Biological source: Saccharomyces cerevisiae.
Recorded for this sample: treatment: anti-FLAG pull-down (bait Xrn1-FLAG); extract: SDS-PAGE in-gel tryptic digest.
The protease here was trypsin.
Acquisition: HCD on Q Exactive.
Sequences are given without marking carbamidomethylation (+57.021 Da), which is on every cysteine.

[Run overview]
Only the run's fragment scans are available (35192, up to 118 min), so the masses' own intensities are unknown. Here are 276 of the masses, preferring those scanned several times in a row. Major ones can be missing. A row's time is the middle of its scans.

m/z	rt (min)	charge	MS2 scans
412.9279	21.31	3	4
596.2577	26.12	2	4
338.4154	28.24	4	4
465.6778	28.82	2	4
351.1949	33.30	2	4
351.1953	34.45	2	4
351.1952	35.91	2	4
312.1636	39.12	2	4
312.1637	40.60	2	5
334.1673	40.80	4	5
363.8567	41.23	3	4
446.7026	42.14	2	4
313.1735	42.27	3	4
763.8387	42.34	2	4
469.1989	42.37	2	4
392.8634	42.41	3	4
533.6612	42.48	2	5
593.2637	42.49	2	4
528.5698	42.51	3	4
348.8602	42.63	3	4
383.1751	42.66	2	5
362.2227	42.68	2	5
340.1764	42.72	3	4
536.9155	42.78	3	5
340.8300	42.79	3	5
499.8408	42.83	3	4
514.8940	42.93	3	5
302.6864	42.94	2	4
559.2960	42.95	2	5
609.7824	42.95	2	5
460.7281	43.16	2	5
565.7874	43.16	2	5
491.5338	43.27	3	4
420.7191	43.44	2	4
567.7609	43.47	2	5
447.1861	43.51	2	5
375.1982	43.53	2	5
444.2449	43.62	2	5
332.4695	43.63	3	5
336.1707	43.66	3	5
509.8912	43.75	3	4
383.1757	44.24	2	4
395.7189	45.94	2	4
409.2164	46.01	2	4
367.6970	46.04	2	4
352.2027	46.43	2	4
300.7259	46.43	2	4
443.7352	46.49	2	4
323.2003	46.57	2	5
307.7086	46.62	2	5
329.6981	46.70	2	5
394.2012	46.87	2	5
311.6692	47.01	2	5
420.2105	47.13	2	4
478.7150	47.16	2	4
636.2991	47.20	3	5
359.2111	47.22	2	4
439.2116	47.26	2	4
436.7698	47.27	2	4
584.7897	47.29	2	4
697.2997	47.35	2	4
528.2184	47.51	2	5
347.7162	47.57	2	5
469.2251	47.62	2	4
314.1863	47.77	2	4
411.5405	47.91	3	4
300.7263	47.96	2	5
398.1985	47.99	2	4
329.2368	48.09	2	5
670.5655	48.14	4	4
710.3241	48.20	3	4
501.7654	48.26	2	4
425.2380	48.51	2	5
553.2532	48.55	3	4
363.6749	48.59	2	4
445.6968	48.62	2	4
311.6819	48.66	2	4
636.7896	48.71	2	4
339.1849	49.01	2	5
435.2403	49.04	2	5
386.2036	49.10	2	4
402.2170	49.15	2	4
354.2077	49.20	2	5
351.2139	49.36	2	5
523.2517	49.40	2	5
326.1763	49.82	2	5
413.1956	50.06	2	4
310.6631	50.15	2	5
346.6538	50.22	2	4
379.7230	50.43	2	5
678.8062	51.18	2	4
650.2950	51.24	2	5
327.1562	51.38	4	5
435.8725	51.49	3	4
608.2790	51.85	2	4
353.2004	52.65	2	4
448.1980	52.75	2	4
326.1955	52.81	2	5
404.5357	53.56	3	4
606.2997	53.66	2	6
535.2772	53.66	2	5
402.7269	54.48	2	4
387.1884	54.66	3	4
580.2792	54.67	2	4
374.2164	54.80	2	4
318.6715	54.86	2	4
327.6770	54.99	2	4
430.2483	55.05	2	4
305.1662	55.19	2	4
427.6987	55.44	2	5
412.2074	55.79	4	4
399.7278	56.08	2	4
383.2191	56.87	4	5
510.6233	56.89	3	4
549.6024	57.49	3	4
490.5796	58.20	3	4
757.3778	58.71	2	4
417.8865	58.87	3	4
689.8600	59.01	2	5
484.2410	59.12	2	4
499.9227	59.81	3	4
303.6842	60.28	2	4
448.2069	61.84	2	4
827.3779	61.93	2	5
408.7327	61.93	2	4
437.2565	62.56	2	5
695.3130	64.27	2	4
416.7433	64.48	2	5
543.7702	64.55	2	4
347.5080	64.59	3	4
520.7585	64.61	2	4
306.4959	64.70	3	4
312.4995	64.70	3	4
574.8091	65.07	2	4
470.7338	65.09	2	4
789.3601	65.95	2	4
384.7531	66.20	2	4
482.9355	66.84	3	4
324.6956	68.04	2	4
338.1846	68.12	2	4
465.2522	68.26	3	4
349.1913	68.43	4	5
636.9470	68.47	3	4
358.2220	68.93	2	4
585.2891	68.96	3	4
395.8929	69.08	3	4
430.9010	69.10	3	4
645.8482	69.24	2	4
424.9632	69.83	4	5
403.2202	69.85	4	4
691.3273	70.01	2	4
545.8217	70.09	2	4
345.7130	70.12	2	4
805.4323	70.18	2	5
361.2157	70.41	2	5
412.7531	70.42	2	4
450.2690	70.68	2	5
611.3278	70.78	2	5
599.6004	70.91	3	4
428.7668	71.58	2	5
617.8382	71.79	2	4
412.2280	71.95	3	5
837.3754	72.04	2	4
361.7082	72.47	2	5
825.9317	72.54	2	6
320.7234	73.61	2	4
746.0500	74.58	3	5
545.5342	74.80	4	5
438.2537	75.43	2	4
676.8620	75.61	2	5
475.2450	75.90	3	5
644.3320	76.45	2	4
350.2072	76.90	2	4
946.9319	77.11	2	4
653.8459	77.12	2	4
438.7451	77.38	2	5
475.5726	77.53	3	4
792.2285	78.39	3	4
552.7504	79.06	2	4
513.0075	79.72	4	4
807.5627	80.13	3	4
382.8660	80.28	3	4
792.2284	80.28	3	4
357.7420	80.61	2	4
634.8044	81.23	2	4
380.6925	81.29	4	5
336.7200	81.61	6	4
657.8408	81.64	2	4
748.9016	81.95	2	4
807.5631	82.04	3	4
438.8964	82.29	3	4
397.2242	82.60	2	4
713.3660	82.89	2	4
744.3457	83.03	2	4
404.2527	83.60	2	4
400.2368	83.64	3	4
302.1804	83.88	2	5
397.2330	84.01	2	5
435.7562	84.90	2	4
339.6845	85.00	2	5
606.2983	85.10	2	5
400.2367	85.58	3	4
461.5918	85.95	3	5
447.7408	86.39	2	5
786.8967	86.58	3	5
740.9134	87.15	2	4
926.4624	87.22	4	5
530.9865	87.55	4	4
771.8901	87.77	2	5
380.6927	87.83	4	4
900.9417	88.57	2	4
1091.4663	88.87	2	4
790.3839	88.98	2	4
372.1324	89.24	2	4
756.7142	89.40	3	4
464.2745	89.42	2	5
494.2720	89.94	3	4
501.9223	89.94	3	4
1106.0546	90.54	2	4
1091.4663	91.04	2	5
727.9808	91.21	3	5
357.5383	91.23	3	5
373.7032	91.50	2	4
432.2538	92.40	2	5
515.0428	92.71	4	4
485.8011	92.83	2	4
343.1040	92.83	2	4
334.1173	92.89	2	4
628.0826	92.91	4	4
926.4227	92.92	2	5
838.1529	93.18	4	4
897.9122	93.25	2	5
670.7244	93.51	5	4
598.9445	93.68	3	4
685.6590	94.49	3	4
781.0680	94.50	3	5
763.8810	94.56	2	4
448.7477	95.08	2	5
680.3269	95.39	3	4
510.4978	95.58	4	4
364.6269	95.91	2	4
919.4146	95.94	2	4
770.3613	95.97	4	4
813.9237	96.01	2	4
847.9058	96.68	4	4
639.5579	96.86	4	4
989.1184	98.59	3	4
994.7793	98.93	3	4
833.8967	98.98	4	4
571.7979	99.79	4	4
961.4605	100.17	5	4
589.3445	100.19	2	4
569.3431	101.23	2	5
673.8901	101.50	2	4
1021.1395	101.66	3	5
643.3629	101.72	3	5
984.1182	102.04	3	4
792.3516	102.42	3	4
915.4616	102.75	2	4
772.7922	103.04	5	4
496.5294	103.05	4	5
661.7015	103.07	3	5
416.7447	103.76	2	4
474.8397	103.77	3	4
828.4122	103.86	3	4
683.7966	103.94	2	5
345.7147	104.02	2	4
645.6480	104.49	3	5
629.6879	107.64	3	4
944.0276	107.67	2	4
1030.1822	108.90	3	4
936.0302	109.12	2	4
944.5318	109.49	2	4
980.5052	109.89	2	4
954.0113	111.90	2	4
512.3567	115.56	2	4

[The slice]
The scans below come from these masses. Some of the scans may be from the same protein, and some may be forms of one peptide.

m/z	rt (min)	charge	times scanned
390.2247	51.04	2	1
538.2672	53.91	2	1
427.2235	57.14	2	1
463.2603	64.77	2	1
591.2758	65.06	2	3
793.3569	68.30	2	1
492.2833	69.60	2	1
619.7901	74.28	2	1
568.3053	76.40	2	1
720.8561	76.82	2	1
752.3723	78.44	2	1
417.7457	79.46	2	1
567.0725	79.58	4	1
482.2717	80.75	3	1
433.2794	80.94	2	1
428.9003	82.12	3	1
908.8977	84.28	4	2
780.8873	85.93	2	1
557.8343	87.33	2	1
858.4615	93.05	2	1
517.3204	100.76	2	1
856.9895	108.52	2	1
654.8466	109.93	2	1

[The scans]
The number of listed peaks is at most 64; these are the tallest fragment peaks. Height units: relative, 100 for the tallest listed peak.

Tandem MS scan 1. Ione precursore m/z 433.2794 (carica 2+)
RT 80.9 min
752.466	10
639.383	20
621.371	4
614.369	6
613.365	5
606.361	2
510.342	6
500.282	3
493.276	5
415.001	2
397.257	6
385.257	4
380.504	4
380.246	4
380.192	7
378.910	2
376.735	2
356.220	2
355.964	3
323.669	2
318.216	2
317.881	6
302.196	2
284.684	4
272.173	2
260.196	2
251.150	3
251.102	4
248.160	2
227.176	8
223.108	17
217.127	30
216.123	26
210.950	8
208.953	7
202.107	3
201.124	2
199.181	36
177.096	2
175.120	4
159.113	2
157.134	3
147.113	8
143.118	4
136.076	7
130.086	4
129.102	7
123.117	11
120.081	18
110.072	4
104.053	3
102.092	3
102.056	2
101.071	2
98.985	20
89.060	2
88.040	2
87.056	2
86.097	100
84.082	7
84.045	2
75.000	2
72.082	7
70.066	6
Suggested sequence: LLELHLK
Conf.: firm, 99%
Source protein: Phosphatidylinositol-3-phosphatase SAC1 (SAC1, P32368)
Ions assigned: y1 = 147.113; y2 = 260.196; y3 = 397.257; y4 = 510.342; y5 = 639.383; y6 = 752.466; y6 2+ = 376.735; b2 = 227.176; b3 = 356.220; b5 = 606.361; y1-H2O = 129.102; y1-NH3 = 130.086; y5-H2O = 621.371; a2 = 199.181; internal LH = 251.150; internal ELH = 380.192; internal LELH = 493.276; imm(E-H2O) = 84.045; imm(K-NH3) = 84.082; imm(L/I) = 86.097; imm(E) = 102.056; imm(H) = 110.072

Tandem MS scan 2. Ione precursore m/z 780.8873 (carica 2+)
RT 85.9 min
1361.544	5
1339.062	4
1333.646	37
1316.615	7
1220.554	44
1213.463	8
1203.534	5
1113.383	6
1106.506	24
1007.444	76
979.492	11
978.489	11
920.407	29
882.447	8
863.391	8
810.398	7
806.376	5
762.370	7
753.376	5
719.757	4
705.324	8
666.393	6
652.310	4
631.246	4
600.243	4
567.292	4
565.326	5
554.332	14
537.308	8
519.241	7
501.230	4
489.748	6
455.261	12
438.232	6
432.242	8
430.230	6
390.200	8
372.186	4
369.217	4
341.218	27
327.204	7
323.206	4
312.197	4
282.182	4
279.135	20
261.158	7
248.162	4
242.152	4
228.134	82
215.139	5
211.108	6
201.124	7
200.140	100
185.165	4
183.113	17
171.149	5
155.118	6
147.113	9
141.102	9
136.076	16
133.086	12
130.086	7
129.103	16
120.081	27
Suggested sequence: NILNVSGGTWEENK
Conf.: firm, 99%
Source protein: Multifunctional tryptophan biosynthesis protein (TRP3, P00937)
Ions assigned: y1 = 147.113; y2 = 261.158; y3 = 390.200; y4 = 519.241; y5 = 705.324; y6 = 806.376; y7 = 863.391; y8 = 920.407; y9 = 1007.444; y10 = 1106.506; y11 = 1220.554; y12 = 1333.646; b2 = 228.134; b3 = 341.218; b4 = 455.261; b5 = 554.332; y1-H2O = 129.103; y1-NH3 = 130.086; y3-H2O = 372.186; y4-H2O = 501.230; y11-NH3 = 1203.534; y12-NH3 = 1316.615; b2-NH3 = 211.108; b3-H2O = 323.206; b4-NH3 = 438.232; b5-NH3 = 537.308; a2 = 200.140; internal LNV = 327.204

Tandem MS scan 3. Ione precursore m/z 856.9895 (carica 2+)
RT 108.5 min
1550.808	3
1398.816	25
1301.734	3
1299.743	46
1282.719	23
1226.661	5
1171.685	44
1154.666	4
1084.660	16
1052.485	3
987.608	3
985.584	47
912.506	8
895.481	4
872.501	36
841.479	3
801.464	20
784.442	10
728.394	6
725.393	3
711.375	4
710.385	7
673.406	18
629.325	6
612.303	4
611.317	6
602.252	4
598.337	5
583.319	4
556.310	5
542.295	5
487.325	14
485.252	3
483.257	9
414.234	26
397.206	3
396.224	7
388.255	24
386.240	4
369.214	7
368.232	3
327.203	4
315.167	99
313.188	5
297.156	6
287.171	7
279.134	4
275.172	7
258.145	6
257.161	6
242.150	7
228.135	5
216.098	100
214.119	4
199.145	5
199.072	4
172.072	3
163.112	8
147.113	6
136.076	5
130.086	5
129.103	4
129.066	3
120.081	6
Suggested sequence: TNVVQSVLAQWVLQK
Conf.: firm, 99%
Source protein: Phosphatidylinositol-3-phosphatase SAC1 (SAC1, P32368)
Ions assigned: y1 = 147.113; y2 = 275.172; y3 = 388.255; y4 = 487.325; y5 = 673.406; y6 = 801.464; y7 = 872.501; y8 = 985.584; y9 = 1084.660; y10 = 1171.685; y11 = 1299.743; y12 = 1398.816; b2 = 216.098; b3 = 315.167; b4 = 414.234; b5 = 542.295; b6 = 629.325; b7 = 728.394; b8 = 841.479; b11 = 1226.661; y1-H2O = 129.103; y1-NH3 = 130.086; y2-H2O = 257.161; y2-NH3 = 258.145; y6-NH3 = 784.442; y10-NH3 = 1154.666; y11-NH3 = 1282.719; b2-NH3 = 199.072; b3-H2O = 297.156; b4-H2O = 396.224; b4-NH3 = 397.206; b6-H2O = 611.317; b6-NH3 = 612.303; b7-H2O = 710.385; b7-NH3 = 711.375; a3 = 287.171; a4 = 386.240; internal VV = 199.145; internal NV = 214.119; internal VQ = 228.135; internal LQ = 242.150; internal NVV = 313.188; internal VVQ = 327.203; internal AQWV = 485.252

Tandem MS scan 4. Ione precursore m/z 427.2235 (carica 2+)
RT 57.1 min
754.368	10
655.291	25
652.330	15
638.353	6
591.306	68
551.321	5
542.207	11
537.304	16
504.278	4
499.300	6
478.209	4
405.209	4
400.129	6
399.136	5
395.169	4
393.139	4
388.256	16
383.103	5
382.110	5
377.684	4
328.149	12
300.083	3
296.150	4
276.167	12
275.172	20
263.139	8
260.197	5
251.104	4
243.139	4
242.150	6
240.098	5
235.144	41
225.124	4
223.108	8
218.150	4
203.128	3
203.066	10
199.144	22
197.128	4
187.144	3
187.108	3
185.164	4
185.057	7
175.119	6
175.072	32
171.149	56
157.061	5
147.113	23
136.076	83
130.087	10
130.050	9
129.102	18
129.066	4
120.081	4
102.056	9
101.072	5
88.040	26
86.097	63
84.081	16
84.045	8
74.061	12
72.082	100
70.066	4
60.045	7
Suggested sequence: VYSVETR
Conf.: firm, 99%
Source protein: NET1-associated nuclear protein 1 (NAN1, Q02931)
Ions assigned: y1 = 175.119; y2 = 276.167; y3 = 405.209; y4 = 504.278; y5 = 591.306; y6 = 754.368; y6 2+ = 377.684; b2 = 263.139; a2 = 235.144; imm(S) = 60.045; imm(V) = 72.082; imm(T) = 74.061; imm(E-H2O) = 84.045; imm(E) = 102.056; imm(Y) = 136.076

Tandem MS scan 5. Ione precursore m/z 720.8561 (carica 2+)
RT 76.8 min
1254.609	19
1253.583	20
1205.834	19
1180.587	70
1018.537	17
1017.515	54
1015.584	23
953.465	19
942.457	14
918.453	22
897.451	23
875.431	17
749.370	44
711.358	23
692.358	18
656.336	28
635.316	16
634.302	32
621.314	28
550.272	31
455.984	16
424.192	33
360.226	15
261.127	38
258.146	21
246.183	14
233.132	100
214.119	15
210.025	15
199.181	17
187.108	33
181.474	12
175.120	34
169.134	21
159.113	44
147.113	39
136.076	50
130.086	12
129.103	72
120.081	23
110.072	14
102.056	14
Suggested sequence: M[+15.9949]IYVDNSEINVK
Conf.: firm, 99%
Source protein: Transcriptional regulatory protein UME1 (UME1, Q03010)
Ions assigned: y1 = 147.113; y2 = 246.183; y3 = 360.226; y8 = 918.453; y9 = 1017.515; y10 = 1180.587; b2 = 261.127; b3 = 424.192; y1-H2O = 129.103; y1-NH3 = 130.086; a2 = 233.132; imm(E) = 102.056; imm(Y) = 136.076

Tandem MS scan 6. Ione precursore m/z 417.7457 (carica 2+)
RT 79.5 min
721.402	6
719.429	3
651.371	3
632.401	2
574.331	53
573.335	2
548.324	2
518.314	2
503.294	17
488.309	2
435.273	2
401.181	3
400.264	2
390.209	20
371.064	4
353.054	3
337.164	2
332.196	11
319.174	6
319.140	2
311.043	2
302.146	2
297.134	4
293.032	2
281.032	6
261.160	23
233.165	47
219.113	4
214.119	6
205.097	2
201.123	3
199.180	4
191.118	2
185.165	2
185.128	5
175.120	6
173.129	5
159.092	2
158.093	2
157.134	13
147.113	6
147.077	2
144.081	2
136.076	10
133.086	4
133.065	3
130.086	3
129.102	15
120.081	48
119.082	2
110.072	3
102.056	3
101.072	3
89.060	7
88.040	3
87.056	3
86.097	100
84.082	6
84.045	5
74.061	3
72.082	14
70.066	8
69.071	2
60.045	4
Suggested sequence: LFALASGR
Conf.: firm, 99%
Source protein: Periodic tryptophan protein 2 (PWP2, P25635)
Ions assigned: y1 = 175.120; y3 = 319.174; y4 = 390.209; y5 = 503.294; y6 = 574.331; y7 = 721.402; b2 = 261.160; b3 = 332.196; y1-NH3 = 158.093; y3-NH3 = 302.146; a2 = 233.165; internal AL-CO = 157.134; internal AL = 185.128; internal FA-CO = 191.118; internal FA = 219.113; imm(S) = 60.045; imm(L/I) = 86.097; imm(F) = 120.081

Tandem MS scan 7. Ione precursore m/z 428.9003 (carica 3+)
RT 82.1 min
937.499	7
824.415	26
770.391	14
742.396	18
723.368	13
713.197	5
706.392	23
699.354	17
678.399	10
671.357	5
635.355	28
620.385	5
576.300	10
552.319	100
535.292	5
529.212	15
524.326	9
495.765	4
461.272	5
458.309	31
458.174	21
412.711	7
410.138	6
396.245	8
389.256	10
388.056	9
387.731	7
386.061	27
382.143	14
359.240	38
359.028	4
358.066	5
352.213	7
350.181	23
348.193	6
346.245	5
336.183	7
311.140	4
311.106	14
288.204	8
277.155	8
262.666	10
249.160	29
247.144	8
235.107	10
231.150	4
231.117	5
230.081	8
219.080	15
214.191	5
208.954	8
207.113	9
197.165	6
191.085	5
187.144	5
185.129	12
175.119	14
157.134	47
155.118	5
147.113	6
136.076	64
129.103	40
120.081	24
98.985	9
Suggested sequence: LYALTFDDAKK
Conf.: firm, 99%
Source protein: NET1-associated nuclear protein 1 (NAN1, Q02931)
Ions assigned: y1 = 147.113; y3 = 346.245; y5 = 576.300; y6 = 723.368; y7 2+ = 412.711; y8 = 937.499; b2 = 277.155; b3 = 348.193; b4 = 461.272; b7 = 824.415; y1-H2O = 129.103; y9-H2O 2+ = 495.765; a2 = 249.160; imm(F) = 120.081; imm(Y) = 136.076

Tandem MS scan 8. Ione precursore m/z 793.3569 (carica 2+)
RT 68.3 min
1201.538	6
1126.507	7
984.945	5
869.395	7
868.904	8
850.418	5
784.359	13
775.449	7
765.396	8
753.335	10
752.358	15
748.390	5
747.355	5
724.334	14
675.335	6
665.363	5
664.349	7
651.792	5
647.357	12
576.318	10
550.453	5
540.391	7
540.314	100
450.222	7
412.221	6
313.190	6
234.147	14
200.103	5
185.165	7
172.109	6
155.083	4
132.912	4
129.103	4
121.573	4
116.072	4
Suggested sequence: QALM[+15.9949]EM[+15.9949]ADTLTDSK
Conf.: firm, 99%
Source protein: CCR4-Not complex 3'-5'-exoribonuclease subunit Ccr4 (CCR4, P31384)
Ions assigned: y2 = 234.147; y4 = 450.222; y6 = 664.349; y8 = 850.418; y10 = 1126.507; b2 = 200.103; b3 = 313.190; y1-H2O = 129.103; a2 = 172.109; p-H2O 2+ = 784.359

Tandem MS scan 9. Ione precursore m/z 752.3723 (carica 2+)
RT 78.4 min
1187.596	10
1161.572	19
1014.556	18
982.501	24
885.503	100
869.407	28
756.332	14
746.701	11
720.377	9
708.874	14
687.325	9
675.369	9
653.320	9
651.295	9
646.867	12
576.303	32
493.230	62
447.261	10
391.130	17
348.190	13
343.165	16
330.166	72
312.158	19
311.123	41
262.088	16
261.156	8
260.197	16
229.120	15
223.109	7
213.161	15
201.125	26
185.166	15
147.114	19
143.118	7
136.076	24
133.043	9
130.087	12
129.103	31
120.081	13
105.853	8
Suggested sequence: DLNM[+15.9949]EPLVEVNSK
Conf.: firm, 99%
Source protein: Multifunctional tryptophan biosynthesis protein (TRP3, P00937)
Ions assigned: y1 = 147.114; y3 = 348.190; y4 = 447.261; y5 = 576.303; y6 = 675.369; y8 = 885.503; y9 = 1014.556; y10 = 1161.572; b2 = 229.120; b3 = 343.165; y1-H2O = 129.103; y1-NH3 = 130.087; a2 = 201.125; p-CH4SO 2+ = 720.377; internal NM[+15.9949]E = 391.130

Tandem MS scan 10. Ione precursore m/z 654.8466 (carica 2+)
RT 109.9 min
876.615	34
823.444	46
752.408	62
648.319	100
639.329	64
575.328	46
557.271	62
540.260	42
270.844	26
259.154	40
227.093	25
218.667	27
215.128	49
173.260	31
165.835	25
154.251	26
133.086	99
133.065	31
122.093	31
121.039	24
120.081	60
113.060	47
Suggested sequence: [-17.0265]-QFLNALVM[+15.9949]AFR
Conf.: good, 90%
Source protein: Periodic tryptophan protein 2 (PWP2, P25635)
Ions assigned: y4 = 540.260; y5 = 639.329; y6 = 752.408; y7 = 823.444; b5 = 557.271; y5-CH4SO = 575.328; imm(F) = 120.081

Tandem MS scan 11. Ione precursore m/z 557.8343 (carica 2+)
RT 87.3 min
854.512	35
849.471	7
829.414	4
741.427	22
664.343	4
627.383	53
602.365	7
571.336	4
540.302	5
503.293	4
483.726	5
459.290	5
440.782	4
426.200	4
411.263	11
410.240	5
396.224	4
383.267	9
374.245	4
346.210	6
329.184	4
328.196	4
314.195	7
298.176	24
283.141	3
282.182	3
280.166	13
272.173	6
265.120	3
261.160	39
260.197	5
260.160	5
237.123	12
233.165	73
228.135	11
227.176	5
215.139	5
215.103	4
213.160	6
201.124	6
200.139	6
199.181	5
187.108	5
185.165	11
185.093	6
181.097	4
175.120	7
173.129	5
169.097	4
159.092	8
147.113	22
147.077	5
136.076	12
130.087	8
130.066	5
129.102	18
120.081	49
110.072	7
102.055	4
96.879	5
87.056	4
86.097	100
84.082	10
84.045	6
Suggested sequence: FILNPALQAK
Conf.: firm, 99%
Source protein: Aspartokinase (HOM3, P10869)
Ions assigned: y1 = 147.113; y3 = 346.210; y4 = 459.290; y6 = 627.383; y6 2+ = 314.195; y7 = 741.427; y8 = 854.512; b2 = 261.160; b3 = 374.245; y1-H2O = 129.102; y1-NH3 = 130.087; y2-H2O = 200.139; y2-NH3 = 201.124; y3-H2O = 328.196; y3-NH3 = 329.184; a2 = 233.165; internal PA = 169.097; internal IL-CO = 199.181; internal IL = 227.176; internal LN = 228.135; internal PAL = 282.182; internal NPA = 283.141; internal LNPA = 396.224; internal PALQ = 410.240; imm(Q-NH3) = 84.045; imm(K-NH3) = 84.082; imm(L/I) = 86.097; imm(N) = 87.056; imm(F) = 120.081

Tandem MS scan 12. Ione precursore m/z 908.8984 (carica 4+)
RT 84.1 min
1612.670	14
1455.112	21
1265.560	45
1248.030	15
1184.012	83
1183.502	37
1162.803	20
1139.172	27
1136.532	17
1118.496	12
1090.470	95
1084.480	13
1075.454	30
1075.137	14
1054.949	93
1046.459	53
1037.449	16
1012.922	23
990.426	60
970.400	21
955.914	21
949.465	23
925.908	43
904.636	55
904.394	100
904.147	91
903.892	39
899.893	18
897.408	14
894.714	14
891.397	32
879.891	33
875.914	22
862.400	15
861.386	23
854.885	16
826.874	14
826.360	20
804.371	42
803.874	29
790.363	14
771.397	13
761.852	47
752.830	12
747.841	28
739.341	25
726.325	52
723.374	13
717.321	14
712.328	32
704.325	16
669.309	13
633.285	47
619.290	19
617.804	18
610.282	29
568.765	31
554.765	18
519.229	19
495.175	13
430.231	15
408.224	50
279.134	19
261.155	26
Suggested sequence: no peptide assigned

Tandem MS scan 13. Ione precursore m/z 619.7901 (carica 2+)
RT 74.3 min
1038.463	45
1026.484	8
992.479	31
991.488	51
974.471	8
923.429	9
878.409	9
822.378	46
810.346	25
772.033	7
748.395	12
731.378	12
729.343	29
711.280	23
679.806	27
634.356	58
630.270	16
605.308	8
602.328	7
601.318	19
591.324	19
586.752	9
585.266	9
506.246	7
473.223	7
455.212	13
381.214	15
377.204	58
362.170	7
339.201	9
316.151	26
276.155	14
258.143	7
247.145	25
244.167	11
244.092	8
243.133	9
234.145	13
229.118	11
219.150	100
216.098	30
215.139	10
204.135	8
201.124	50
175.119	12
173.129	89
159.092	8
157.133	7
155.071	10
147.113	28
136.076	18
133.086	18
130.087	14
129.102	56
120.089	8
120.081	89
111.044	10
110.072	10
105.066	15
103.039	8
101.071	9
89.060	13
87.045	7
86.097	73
Suggested sequence: TVDLVMSCGEK
Conf.: firm, 99%
Source protein: Aspartokinase (HOM3, P10869)
Ions assigned: y1 = 147.113; y2 = 276.155; y6 = 711.280; y7 = 810.346; y8 = 923.429; y9 = 1038.463; b2 = 201.124; b3 = 316.151; y1-H2O = 129.102; y1-NH3 = 130.087; y2-H2O = 258.143; a2 = 173.129; imm(L/I) = 86.097

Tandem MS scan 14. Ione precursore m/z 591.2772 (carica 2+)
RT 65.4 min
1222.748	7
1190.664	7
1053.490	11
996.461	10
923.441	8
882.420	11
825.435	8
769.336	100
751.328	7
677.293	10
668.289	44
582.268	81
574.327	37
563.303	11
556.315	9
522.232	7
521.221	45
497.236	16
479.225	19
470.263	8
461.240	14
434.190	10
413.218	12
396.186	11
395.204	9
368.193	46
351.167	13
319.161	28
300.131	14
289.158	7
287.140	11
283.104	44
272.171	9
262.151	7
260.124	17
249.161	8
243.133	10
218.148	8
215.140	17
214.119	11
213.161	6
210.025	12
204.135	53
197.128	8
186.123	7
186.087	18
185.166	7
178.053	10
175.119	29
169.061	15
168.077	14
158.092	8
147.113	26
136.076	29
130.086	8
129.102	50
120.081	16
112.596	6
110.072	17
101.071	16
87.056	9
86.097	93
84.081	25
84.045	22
Suggested sequence: QGNITFSDDGK
Conf.: firm, 99%
Source protein: Periodic tryptophan protein 2 (PWP2, P25635)
Ions assigned: y1 = 147.113; y2 = 204.135; y3 = 319.161; y4 = 434.190; y5 = 521.221; y6 = 668.289; y7 = 769.336; y8 = 882.420; y9 = 996.461; y10 = 1053.490; b2 = 186.087; b3 = 300.131; b4 = 413.218; y1-H2O = 129.102; y1-NH3 = 130.086; y2-H2O = 186.123; y7-H2O = 751.328; b2-H2O = 168.077; b2-NH3 = 169.061; b3-NH3 = 283.104; b4-H2O = 395.204; b4-NH3 = 396.186; b5-NH3 = 497.236; a1 = 101.071; a2 = 158.092; p-H2O 2+ = 582.268; internal IT-H2O = 197.128; internal IT = 215.140; imm(Q-NH3) = 84.045; imm(K-NH3) = 84.081; imm(L/I) = 86.097; imm(N) = 87.056; imm(F) = 120.081

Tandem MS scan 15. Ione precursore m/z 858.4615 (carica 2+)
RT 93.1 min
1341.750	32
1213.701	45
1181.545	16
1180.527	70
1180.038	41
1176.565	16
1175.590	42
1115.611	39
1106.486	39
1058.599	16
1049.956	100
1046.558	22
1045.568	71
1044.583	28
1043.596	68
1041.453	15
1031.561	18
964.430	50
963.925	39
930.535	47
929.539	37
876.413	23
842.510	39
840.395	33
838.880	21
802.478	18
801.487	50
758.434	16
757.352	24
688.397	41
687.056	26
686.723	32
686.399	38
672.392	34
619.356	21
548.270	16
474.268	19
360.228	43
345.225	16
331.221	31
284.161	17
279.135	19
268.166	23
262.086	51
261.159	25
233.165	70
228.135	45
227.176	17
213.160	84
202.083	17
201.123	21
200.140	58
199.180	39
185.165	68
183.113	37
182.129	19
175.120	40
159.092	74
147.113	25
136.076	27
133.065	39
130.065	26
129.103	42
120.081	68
Suggested sequence: TCIQGINSPLSSVALR
Conf.: good, 90%
Source protein: Nucleoporin NUP192 (NUP192, P47054)
Ions assigned: y1 = 175.120; y8 = 842.510; y9 = 929.539; y10 = 1043.596; y12 = 1213.701; y13 = 1341.750; b2 = 262.086

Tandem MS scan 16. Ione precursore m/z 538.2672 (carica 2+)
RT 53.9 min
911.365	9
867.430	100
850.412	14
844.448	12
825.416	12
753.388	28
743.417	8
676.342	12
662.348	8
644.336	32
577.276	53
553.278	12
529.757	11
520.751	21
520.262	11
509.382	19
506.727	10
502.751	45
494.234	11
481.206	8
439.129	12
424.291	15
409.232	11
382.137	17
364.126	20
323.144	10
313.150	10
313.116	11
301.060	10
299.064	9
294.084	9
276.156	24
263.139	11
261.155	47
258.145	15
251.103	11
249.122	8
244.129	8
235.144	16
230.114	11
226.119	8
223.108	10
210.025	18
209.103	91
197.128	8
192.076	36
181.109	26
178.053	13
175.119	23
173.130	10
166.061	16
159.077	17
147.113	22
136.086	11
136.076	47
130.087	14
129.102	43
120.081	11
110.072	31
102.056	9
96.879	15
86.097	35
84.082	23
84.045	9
Suggested sequence: AHNSLQSYR
Conf.: firm, 99%
Source protein: NET1-associated nuclear protein 1 (NAN1, Q02931)
Ions assigned: y1 = 175.119; y4 = 553.278; y6 = 753.388; y7 = 867.430; y8 2+ = 502.751; b2 = 209.103; b3 = 323.144; y7-NH3 = 850.412; y8-NH3 2+ = 494.234; a2 = 181.109; p-NH3 2+ = 529.757; imm(Q-NH3) = 84.045; imm(L/I) = 86.097; imm(H) = 110.072; imm(Y) = 136.076

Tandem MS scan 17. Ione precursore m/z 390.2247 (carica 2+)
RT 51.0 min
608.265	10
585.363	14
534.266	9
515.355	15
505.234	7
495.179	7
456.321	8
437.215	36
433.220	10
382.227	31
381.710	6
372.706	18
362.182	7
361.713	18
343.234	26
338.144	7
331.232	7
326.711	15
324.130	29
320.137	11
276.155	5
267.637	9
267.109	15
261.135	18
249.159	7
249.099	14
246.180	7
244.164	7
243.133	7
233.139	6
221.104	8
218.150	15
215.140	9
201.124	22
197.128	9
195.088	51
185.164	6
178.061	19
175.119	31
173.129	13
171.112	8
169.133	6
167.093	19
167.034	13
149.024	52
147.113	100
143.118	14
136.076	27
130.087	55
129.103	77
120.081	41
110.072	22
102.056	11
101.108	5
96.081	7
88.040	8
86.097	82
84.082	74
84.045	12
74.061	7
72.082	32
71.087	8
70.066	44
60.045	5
Suggested sequence: GHELPVK
Conf.: firm, 98%
Source protein: Phosphatidylinositol-3-phosphatase SAC1 (SAC1, P32368) (or a close relative)
Ions assigned: y1 = 147.113; y2 = 246.180; y3 = 343.234; y4 = 456.321; y5 = 585.363; y6 2+ = 361.713; b2 = 195.088; b3 = 324.130; b4 = 437.215; b5 = 534.266; b5 2+ = 267.637; y1-H2O = 129.103; y1-NH3 = 130.087; a2 = 167.093; p-NH3 2+ = 381.710; internal PV-CO = 169.133; internal PV = 197.128; internal EL-CO = 215.140; internal EL = 243.133; internal HE-H2O = 249.099; internal HE = 267.109; imm(P) = 70.066; imm(V) = 72.082; imm(E-H2O) = 84.045; imm(K-NH3) = 84.082; imm(L/I) = 86.097; imm(K) = 101.108; imm(E) = 102.056; imm(H) = 110.072

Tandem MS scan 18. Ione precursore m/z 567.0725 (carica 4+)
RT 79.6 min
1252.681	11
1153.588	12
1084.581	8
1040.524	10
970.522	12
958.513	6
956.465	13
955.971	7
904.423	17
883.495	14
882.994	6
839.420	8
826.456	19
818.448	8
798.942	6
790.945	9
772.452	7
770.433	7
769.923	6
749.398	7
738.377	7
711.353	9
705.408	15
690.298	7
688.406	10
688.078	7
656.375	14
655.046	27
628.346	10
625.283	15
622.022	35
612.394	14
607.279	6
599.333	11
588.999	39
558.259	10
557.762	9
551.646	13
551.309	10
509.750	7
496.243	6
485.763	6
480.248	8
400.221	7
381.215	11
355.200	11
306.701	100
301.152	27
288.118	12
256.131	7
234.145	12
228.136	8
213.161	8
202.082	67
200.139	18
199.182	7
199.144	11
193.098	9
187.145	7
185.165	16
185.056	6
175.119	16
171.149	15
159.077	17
Suggested sequence: none found

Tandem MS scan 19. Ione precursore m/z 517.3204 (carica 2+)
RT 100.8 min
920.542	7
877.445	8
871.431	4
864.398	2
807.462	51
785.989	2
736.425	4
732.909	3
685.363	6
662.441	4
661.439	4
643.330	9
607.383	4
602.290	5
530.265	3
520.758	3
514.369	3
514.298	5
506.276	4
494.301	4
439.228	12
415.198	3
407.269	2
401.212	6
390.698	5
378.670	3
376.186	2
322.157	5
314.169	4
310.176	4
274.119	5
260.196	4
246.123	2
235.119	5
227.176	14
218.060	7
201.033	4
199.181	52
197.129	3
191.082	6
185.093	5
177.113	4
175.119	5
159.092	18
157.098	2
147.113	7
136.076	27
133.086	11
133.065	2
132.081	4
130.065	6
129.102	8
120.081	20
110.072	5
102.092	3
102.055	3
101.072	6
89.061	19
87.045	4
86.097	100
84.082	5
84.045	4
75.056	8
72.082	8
Suggested sequence: IIAELSFLK
Conf.: firm, 99%
Source protein: Nucleoporin NUP192 (NUP192, P47054)
Ions assigned: y1 = 147.113; y2 = 260.196; y3 = 407.269; y4 = 494.301; y5 = 607.383; y6 = 736.425; y7 = 807.462; y8 = 920.542; b2 = 227.176; y1-H2O = 129.102; a2 = 199.181; internal IAE = 314.169; imm(E-H2O) = 84.045; imm(K-NH3) = 84.082; imm(L/I) = 86.097; imm(E) = 102.055; imm(F) = 120.081

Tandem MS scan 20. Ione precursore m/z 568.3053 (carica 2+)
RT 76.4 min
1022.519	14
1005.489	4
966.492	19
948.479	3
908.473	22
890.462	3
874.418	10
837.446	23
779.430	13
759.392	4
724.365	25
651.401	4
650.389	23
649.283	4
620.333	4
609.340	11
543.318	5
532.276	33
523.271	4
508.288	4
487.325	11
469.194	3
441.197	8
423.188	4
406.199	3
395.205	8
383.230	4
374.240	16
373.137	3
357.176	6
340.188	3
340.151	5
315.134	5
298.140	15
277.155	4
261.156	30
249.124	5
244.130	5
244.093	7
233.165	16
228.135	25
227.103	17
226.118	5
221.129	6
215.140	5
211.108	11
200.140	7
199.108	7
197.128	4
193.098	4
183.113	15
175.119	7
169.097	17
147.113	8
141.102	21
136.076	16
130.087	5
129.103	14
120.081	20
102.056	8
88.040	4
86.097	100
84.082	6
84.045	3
Suggested sequence: LNEEYLINK
Conf.: firm, 99%
Source protein: Periodic tryptophan protein 2 (PWP2, P25635)
Ions assigned: y1 = 147.113; y2 = 261.156; y3 = 374.240; y4 = 487.325; y5 = 650.389; y6 = 779.430; y7 = 908.473; y8 = 1022.519; b2 = 228.135; b3 = 357.176; b5 = 649.283; y1-H2O = 129.103; y1-NH3 = 130.087; y2-NH3 = 244.130; y7-H2O = 890.462; y8-NH3 = 1005.489; b2-NH3 = 211.108; b3-NH3 = 340.151; b4-NH3 = 469.194; a2 = 200.140; internal NE = 244.093; internal YL = 277.155; internal NEE = 373.137; internal EYL = 406.199; imm(E-H2O) = 84.045; imm(K-NH3) = 84.082; imm(L/I) = 86.097; imm(E) = 102.056; imm(Y) = 136.076

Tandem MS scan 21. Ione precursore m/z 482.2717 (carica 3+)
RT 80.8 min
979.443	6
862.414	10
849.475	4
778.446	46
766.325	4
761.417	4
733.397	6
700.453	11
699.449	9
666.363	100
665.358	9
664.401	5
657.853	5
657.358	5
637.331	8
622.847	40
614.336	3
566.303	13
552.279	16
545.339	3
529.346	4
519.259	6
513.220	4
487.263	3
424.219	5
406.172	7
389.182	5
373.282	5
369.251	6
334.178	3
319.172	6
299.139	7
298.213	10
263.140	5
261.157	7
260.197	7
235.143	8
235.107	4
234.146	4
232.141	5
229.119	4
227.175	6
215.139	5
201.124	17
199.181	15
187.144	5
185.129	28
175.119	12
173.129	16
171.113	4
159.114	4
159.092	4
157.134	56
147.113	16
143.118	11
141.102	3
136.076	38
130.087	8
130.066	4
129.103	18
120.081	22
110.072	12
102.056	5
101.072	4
Suggested sequence: ISLLRPSFQNNR
Conf.: tentative, 60%
Other contenders: LSMANNRIERLK, speculative, 5%
Source protein: SWI/SNF global transcription activator complex subunit SWP82 (SWP82, P43554), if the peptide is right
Ions assigned, assuming the first: y1 = 175.119; y7 = 862.414; y9 2+ = 566.303; y10 2+ = 622.847; y11 2+ = 666.363; b2 = 201.124; y10-NH3 2+ = 614.336; y11-H2O 2+ = 657.358; y11-NH3 2+ = 657.853; a2 = 173.129; imm(Q) = 101.072; imm(F) = 120.081

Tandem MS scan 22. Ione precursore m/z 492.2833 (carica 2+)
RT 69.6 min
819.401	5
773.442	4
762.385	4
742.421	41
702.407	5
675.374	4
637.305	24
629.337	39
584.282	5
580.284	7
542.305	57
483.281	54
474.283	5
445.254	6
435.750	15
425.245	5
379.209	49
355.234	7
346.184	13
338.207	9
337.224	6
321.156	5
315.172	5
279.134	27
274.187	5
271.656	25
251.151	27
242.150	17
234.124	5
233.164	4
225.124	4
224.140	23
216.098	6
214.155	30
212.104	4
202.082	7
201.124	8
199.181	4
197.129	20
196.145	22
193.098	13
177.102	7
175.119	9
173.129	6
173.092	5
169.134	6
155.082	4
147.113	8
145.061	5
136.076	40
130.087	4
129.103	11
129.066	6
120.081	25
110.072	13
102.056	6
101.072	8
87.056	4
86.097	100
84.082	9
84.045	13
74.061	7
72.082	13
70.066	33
Suggested sequence: QLLSPVGNR
Conf.: good, 90%
Source protein: Periodic tryptophan protein 2 (PWP2, P25635)
Ions assigned: y1 = 175.119; y3 = 346.184; y4 = 445.254; y5 = 542.305; y5 2+ = 271.656; y6 = 629.337; y6 2+ = 315.172; y7 = 742.421; b2 = 242.150; b3 = 355.234; b2-H2O = 224.140; b2-NH3 = 225.124; b3-H2O = 337.224; b3-NH3 = 338.207; a1 = 101.072; a2 = 214.155; p-H2O 2+ = 483.281; internal PV-CO = 169.134; internal LS-CO = 173.129; internal PV = 197.129; internal LS = 201.124; imm(P) = 70.066; imm(V) = 72.082; imm(Q-NH3) = 84.045; imm(L/I) = 86.097; imm(N) = 87.056

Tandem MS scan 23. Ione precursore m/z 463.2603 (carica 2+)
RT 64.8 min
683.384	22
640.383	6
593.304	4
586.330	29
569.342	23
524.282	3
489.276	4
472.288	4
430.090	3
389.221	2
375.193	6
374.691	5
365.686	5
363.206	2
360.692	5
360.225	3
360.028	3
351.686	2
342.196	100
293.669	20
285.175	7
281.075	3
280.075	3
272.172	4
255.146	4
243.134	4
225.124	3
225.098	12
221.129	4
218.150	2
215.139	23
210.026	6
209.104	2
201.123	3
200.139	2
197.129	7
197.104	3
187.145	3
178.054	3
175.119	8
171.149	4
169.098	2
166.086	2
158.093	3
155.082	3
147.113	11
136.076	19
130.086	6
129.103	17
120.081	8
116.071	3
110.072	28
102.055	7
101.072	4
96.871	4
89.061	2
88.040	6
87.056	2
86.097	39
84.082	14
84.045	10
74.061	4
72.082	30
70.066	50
Suggested sequence: ELPPINSR
Conf.: tentative, 50%
Source protein: Transposon Ty1-PL Gag-Pol polyprotein (TY1B-PL, Q12414) (or a close relative), if the peptide is right
Ions assigned: y1 = 175.119; y4 = 489.276; y5 = 586.330; y5 2+ = 293.669; y6 = 683.384; y6 2+ = 342.196; b2 = 243.134; y1-NH3 = 158.093; b2-H2O = 225.124; a1 = 102.055; a2 = 215.139; imm(P) = 70.066; imm(E-H2O) = 84.045; imm(L/I) = 86.097; imm(N) = 87.056
Likely co-fragmented peptide: SHSLVSHAPSIPR, 3+, precursor 463.25. Ions: b2 = 225.098; y2 = 272.172; y4 = 472.288; b5 = 524.282; y5 = 569.342; y6 = 640.383

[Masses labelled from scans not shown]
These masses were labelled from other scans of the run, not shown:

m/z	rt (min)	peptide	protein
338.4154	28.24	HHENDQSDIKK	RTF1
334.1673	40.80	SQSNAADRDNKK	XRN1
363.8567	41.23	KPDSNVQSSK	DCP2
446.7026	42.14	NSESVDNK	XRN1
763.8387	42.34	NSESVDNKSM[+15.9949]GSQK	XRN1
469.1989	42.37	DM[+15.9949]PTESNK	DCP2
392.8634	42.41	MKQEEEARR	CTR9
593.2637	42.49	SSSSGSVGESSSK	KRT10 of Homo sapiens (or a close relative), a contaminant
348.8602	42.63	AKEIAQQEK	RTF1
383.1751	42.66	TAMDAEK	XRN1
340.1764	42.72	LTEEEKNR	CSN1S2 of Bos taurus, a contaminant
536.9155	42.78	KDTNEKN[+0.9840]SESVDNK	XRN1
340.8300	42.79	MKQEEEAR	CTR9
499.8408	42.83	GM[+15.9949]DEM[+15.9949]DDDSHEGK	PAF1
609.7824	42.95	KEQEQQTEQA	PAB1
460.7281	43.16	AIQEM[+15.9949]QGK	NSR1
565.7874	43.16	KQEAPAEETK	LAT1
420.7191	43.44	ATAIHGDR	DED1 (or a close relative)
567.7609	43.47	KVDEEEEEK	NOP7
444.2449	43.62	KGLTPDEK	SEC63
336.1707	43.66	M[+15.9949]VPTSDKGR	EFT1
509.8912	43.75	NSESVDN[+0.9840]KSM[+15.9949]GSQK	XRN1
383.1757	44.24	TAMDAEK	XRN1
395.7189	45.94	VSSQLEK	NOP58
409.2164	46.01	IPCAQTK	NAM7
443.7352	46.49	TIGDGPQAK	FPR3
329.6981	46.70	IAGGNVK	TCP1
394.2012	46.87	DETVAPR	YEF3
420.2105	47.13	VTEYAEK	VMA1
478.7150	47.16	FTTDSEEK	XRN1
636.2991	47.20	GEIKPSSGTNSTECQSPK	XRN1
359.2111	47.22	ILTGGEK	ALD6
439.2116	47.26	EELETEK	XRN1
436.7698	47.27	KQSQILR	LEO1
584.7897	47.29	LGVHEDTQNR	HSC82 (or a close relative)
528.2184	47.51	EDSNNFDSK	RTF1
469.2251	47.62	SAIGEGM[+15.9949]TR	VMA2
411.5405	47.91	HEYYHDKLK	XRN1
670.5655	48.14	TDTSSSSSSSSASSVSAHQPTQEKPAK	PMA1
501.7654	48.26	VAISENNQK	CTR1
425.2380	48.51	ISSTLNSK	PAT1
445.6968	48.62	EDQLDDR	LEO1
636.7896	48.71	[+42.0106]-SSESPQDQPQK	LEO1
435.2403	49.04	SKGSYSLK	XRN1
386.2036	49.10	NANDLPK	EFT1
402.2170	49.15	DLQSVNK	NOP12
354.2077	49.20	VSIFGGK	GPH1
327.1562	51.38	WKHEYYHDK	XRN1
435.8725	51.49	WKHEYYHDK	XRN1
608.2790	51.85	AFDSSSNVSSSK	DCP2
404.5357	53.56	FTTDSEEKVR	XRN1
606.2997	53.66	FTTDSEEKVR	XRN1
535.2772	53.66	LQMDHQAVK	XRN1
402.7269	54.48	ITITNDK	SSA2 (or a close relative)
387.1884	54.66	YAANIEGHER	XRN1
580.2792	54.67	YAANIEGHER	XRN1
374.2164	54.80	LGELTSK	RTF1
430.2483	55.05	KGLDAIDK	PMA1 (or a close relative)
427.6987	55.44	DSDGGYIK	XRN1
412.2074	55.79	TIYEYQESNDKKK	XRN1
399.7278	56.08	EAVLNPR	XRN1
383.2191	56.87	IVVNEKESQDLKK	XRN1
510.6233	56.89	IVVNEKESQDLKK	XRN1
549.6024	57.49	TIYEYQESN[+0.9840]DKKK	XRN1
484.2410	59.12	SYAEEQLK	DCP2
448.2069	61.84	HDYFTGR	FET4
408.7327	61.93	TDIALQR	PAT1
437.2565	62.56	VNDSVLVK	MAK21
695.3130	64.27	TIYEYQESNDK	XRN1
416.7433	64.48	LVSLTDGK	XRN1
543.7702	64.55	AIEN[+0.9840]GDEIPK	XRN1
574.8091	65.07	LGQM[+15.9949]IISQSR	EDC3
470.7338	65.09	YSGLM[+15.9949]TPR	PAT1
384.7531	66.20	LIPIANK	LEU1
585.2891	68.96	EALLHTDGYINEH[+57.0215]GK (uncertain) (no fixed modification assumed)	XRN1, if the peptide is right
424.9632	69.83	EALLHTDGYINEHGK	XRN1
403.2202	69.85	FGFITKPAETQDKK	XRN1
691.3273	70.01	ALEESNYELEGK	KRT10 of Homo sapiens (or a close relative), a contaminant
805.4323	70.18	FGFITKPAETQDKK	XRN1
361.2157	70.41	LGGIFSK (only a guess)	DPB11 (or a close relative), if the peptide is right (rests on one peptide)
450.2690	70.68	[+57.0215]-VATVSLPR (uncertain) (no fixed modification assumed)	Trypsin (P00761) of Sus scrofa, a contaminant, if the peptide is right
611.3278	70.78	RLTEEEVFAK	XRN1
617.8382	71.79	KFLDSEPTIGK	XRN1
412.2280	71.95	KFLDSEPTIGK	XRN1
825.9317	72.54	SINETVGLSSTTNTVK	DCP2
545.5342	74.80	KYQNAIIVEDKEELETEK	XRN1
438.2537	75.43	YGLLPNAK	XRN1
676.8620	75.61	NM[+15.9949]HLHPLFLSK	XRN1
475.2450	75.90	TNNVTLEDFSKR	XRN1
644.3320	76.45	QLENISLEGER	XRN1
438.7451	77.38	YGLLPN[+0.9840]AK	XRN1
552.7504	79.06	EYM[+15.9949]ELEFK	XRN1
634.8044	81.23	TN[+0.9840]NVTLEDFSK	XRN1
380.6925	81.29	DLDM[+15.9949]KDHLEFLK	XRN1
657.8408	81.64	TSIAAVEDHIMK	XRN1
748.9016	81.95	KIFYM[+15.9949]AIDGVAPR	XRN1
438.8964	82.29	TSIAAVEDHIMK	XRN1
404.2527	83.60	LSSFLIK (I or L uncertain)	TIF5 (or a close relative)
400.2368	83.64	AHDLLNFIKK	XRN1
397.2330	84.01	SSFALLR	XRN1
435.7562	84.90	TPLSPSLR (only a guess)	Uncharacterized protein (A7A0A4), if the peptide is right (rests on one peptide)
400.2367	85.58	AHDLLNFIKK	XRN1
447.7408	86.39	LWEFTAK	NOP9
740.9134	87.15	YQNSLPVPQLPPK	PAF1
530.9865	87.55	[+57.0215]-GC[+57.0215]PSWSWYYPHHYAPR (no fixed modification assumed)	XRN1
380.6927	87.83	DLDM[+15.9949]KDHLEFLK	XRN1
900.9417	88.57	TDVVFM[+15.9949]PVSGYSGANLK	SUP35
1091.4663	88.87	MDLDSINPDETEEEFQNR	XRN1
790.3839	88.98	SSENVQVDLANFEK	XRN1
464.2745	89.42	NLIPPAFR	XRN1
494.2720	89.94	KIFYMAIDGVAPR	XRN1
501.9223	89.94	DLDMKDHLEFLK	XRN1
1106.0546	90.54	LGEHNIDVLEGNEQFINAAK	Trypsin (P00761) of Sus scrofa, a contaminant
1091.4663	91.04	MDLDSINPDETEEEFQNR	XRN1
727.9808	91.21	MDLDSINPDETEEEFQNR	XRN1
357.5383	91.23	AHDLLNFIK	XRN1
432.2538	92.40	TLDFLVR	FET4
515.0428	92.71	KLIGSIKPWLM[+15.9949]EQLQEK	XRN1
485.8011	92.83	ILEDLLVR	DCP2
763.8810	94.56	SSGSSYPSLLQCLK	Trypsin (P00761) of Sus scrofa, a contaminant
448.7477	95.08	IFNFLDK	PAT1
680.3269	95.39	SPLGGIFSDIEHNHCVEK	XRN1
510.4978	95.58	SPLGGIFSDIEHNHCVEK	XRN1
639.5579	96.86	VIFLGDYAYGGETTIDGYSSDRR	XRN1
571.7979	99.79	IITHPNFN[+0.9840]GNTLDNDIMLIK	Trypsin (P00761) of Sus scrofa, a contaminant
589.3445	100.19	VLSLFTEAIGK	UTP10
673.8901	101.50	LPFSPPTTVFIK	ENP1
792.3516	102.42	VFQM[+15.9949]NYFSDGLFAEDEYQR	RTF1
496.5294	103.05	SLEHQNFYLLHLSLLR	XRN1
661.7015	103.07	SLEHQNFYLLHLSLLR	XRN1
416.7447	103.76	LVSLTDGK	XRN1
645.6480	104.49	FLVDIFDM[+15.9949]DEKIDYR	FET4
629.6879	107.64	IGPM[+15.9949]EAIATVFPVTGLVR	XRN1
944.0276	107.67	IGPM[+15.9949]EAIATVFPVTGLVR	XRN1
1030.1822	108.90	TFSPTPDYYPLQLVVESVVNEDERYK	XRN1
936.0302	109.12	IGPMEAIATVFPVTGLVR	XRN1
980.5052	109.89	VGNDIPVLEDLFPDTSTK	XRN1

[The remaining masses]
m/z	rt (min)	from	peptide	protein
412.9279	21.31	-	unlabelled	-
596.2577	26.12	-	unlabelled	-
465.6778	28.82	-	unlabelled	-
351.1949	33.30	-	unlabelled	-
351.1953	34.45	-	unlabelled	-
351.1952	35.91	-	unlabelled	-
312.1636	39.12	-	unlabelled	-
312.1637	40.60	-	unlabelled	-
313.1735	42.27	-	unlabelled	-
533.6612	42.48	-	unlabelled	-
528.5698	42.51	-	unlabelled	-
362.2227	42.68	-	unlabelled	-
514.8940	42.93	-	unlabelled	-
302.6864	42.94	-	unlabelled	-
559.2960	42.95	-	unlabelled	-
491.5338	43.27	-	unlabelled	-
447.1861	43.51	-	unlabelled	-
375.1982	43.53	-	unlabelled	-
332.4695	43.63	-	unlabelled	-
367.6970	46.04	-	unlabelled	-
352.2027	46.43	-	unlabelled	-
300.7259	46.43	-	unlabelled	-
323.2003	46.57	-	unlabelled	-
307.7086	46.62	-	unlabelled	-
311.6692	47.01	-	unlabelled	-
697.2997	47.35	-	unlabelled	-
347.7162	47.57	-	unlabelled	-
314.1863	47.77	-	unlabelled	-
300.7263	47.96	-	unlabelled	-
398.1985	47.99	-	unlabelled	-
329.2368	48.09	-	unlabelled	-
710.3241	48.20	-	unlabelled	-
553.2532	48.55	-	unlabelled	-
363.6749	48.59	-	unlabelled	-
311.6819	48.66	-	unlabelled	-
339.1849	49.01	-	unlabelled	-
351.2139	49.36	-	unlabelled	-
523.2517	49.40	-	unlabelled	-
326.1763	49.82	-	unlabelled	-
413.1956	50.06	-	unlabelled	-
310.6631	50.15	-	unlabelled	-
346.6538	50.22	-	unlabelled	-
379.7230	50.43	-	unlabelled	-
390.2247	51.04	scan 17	GHELPVK	SAC1 (or a close relative)
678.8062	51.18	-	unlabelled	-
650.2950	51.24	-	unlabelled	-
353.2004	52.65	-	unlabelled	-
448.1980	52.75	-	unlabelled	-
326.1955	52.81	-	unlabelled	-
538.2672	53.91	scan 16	AHNSLQSYR	NAN1
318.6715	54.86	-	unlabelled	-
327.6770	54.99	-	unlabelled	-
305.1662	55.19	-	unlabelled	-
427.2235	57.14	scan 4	VYSVETR	NAN1
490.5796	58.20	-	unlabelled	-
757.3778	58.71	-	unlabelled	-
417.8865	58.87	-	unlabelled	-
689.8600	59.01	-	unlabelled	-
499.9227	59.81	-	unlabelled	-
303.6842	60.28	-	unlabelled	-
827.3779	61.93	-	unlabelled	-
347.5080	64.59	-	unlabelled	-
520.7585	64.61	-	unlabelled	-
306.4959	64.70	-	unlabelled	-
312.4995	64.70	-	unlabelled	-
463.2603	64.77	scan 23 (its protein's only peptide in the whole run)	ELPPINSR (only a guess)	TY1B-PL (or a close relative), if the peptide is right (rests on one peptide)
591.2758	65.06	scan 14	QGNITFSDDGK	PWP2
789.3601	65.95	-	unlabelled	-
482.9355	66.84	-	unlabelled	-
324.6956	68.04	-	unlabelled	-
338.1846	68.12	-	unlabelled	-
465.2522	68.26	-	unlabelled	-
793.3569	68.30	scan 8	QALM[+15.9949]EM[+15.9949]ADTLTDSK	CCR4
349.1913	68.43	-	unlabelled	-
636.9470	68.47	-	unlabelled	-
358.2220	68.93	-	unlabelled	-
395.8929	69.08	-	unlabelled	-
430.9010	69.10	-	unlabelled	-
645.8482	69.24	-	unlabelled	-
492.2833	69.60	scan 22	QLLSPVGNR	PWP2
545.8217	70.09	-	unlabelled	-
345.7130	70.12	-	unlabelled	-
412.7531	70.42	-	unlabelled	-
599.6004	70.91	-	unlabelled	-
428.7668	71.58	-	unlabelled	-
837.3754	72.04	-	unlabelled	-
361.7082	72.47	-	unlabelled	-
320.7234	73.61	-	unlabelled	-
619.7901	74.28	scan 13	TVDLVMSCGEK	HOM3
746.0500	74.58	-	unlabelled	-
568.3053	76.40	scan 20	LNEEYLINK	PWP2
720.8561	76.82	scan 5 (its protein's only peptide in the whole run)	M[+15.9949]IYVDNSEINVK	UME1 (rests on one peptide)
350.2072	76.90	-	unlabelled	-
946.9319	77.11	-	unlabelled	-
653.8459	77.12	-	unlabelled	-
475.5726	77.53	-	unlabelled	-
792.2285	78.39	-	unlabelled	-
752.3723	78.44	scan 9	DLNM[+15.9949]EPLVEVNSK	TRP3
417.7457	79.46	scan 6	LFALASGR	PWP2
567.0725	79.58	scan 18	unlabelled	-
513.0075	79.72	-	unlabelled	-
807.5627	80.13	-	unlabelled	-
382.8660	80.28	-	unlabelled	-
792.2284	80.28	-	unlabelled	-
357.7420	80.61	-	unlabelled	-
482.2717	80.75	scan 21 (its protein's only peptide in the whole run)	ISLLRPSFQNNR (uncertain)	SWP82, if the peptide is right (rests on one peptide)
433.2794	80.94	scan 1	LLELHLK	SAC1
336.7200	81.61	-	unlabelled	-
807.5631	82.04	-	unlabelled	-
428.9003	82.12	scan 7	LYALTFDDAKK	NAN1
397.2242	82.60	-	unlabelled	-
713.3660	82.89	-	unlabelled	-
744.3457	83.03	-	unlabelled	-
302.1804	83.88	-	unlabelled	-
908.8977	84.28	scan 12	unlabelled	-
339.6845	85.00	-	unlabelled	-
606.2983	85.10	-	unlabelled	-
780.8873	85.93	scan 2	NILNVSGGTWEENK	TRP3
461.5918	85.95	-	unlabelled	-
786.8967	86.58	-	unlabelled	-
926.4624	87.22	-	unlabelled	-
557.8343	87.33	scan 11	FILNPALQAK	HOM3
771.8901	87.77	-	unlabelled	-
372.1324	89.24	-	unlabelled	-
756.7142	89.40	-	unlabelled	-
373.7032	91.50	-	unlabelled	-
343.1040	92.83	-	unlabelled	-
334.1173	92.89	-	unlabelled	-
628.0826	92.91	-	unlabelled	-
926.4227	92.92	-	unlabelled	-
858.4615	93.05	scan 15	TCIQGINSPLSSVALR	NUP192
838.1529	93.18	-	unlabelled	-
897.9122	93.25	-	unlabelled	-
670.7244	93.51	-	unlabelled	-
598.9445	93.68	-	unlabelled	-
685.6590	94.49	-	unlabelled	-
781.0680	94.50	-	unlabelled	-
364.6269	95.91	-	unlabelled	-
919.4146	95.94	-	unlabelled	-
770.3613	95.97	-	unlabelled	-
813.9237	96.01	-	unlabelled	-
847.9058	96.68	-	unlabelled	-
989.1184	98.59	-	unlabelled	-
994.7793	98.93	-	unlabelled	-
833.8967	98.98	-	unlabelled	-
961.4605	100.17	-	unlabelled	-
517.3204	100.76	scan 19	IIAELSFLK	NUP192
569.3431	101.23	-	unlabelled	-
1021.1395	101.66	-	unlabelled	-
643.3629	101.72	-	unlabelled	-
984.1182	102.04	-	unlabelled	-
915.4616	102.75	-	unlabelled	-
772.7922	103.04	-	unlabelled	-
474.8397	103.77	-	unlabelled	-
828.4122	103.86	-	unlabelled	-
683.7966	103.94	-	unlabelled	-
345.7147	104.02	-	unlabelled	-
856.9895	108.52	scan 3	TNVVQSVLAQWVLQK	SAC1
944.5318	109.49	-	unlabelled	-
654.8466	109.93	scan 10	[-17.0265]-QFLNALVM[+15.9949]AFR	PWP2
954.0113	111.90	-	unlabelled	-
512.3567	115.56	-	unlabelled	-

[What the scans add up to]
- Scans 1, 3 and 17: 3 peptides of Phosphatidylinositol-3-phosphatase SAC1 (SAC1, P32368). These scans cover residues 114-120, 309-315 and 399-413 of its 623 residues. 1 of the peptides could also come from a close relative.
- Scans 2 and 9: 2 peptides of Multifunctional tryptophan biosynthesis protein (TRP3, P00937). These scans cover residues 196-209 and 384-396 of its 484 residues.
- Scans 4, 7 and 16: 3 peptides of NET1-associated nuclear protein 1 (NAN1, Q02931). These scans cover residues 54-60 and 164-183 of its 896 residues.
- Scans 6, 10, 14, 20 and 22: 5 peptides of Periodic tryptophan protein 2 (PWP2, P25635). These scans cover residues 17-36, 110-117 and 734-753 of its 923 residues.
- Scans 11 and 13: 2 peptides of Aspartokinase (HOM3, P10869). These scans cover residues 100-109 and 138-148 of its 527 residues.
- Scans 15 and 19: 2 peptides of Nucleoporin NUP192 (NUP192, P47054). These scans cover residues 1387-1402 and 1546-1554 of its 1683 residues.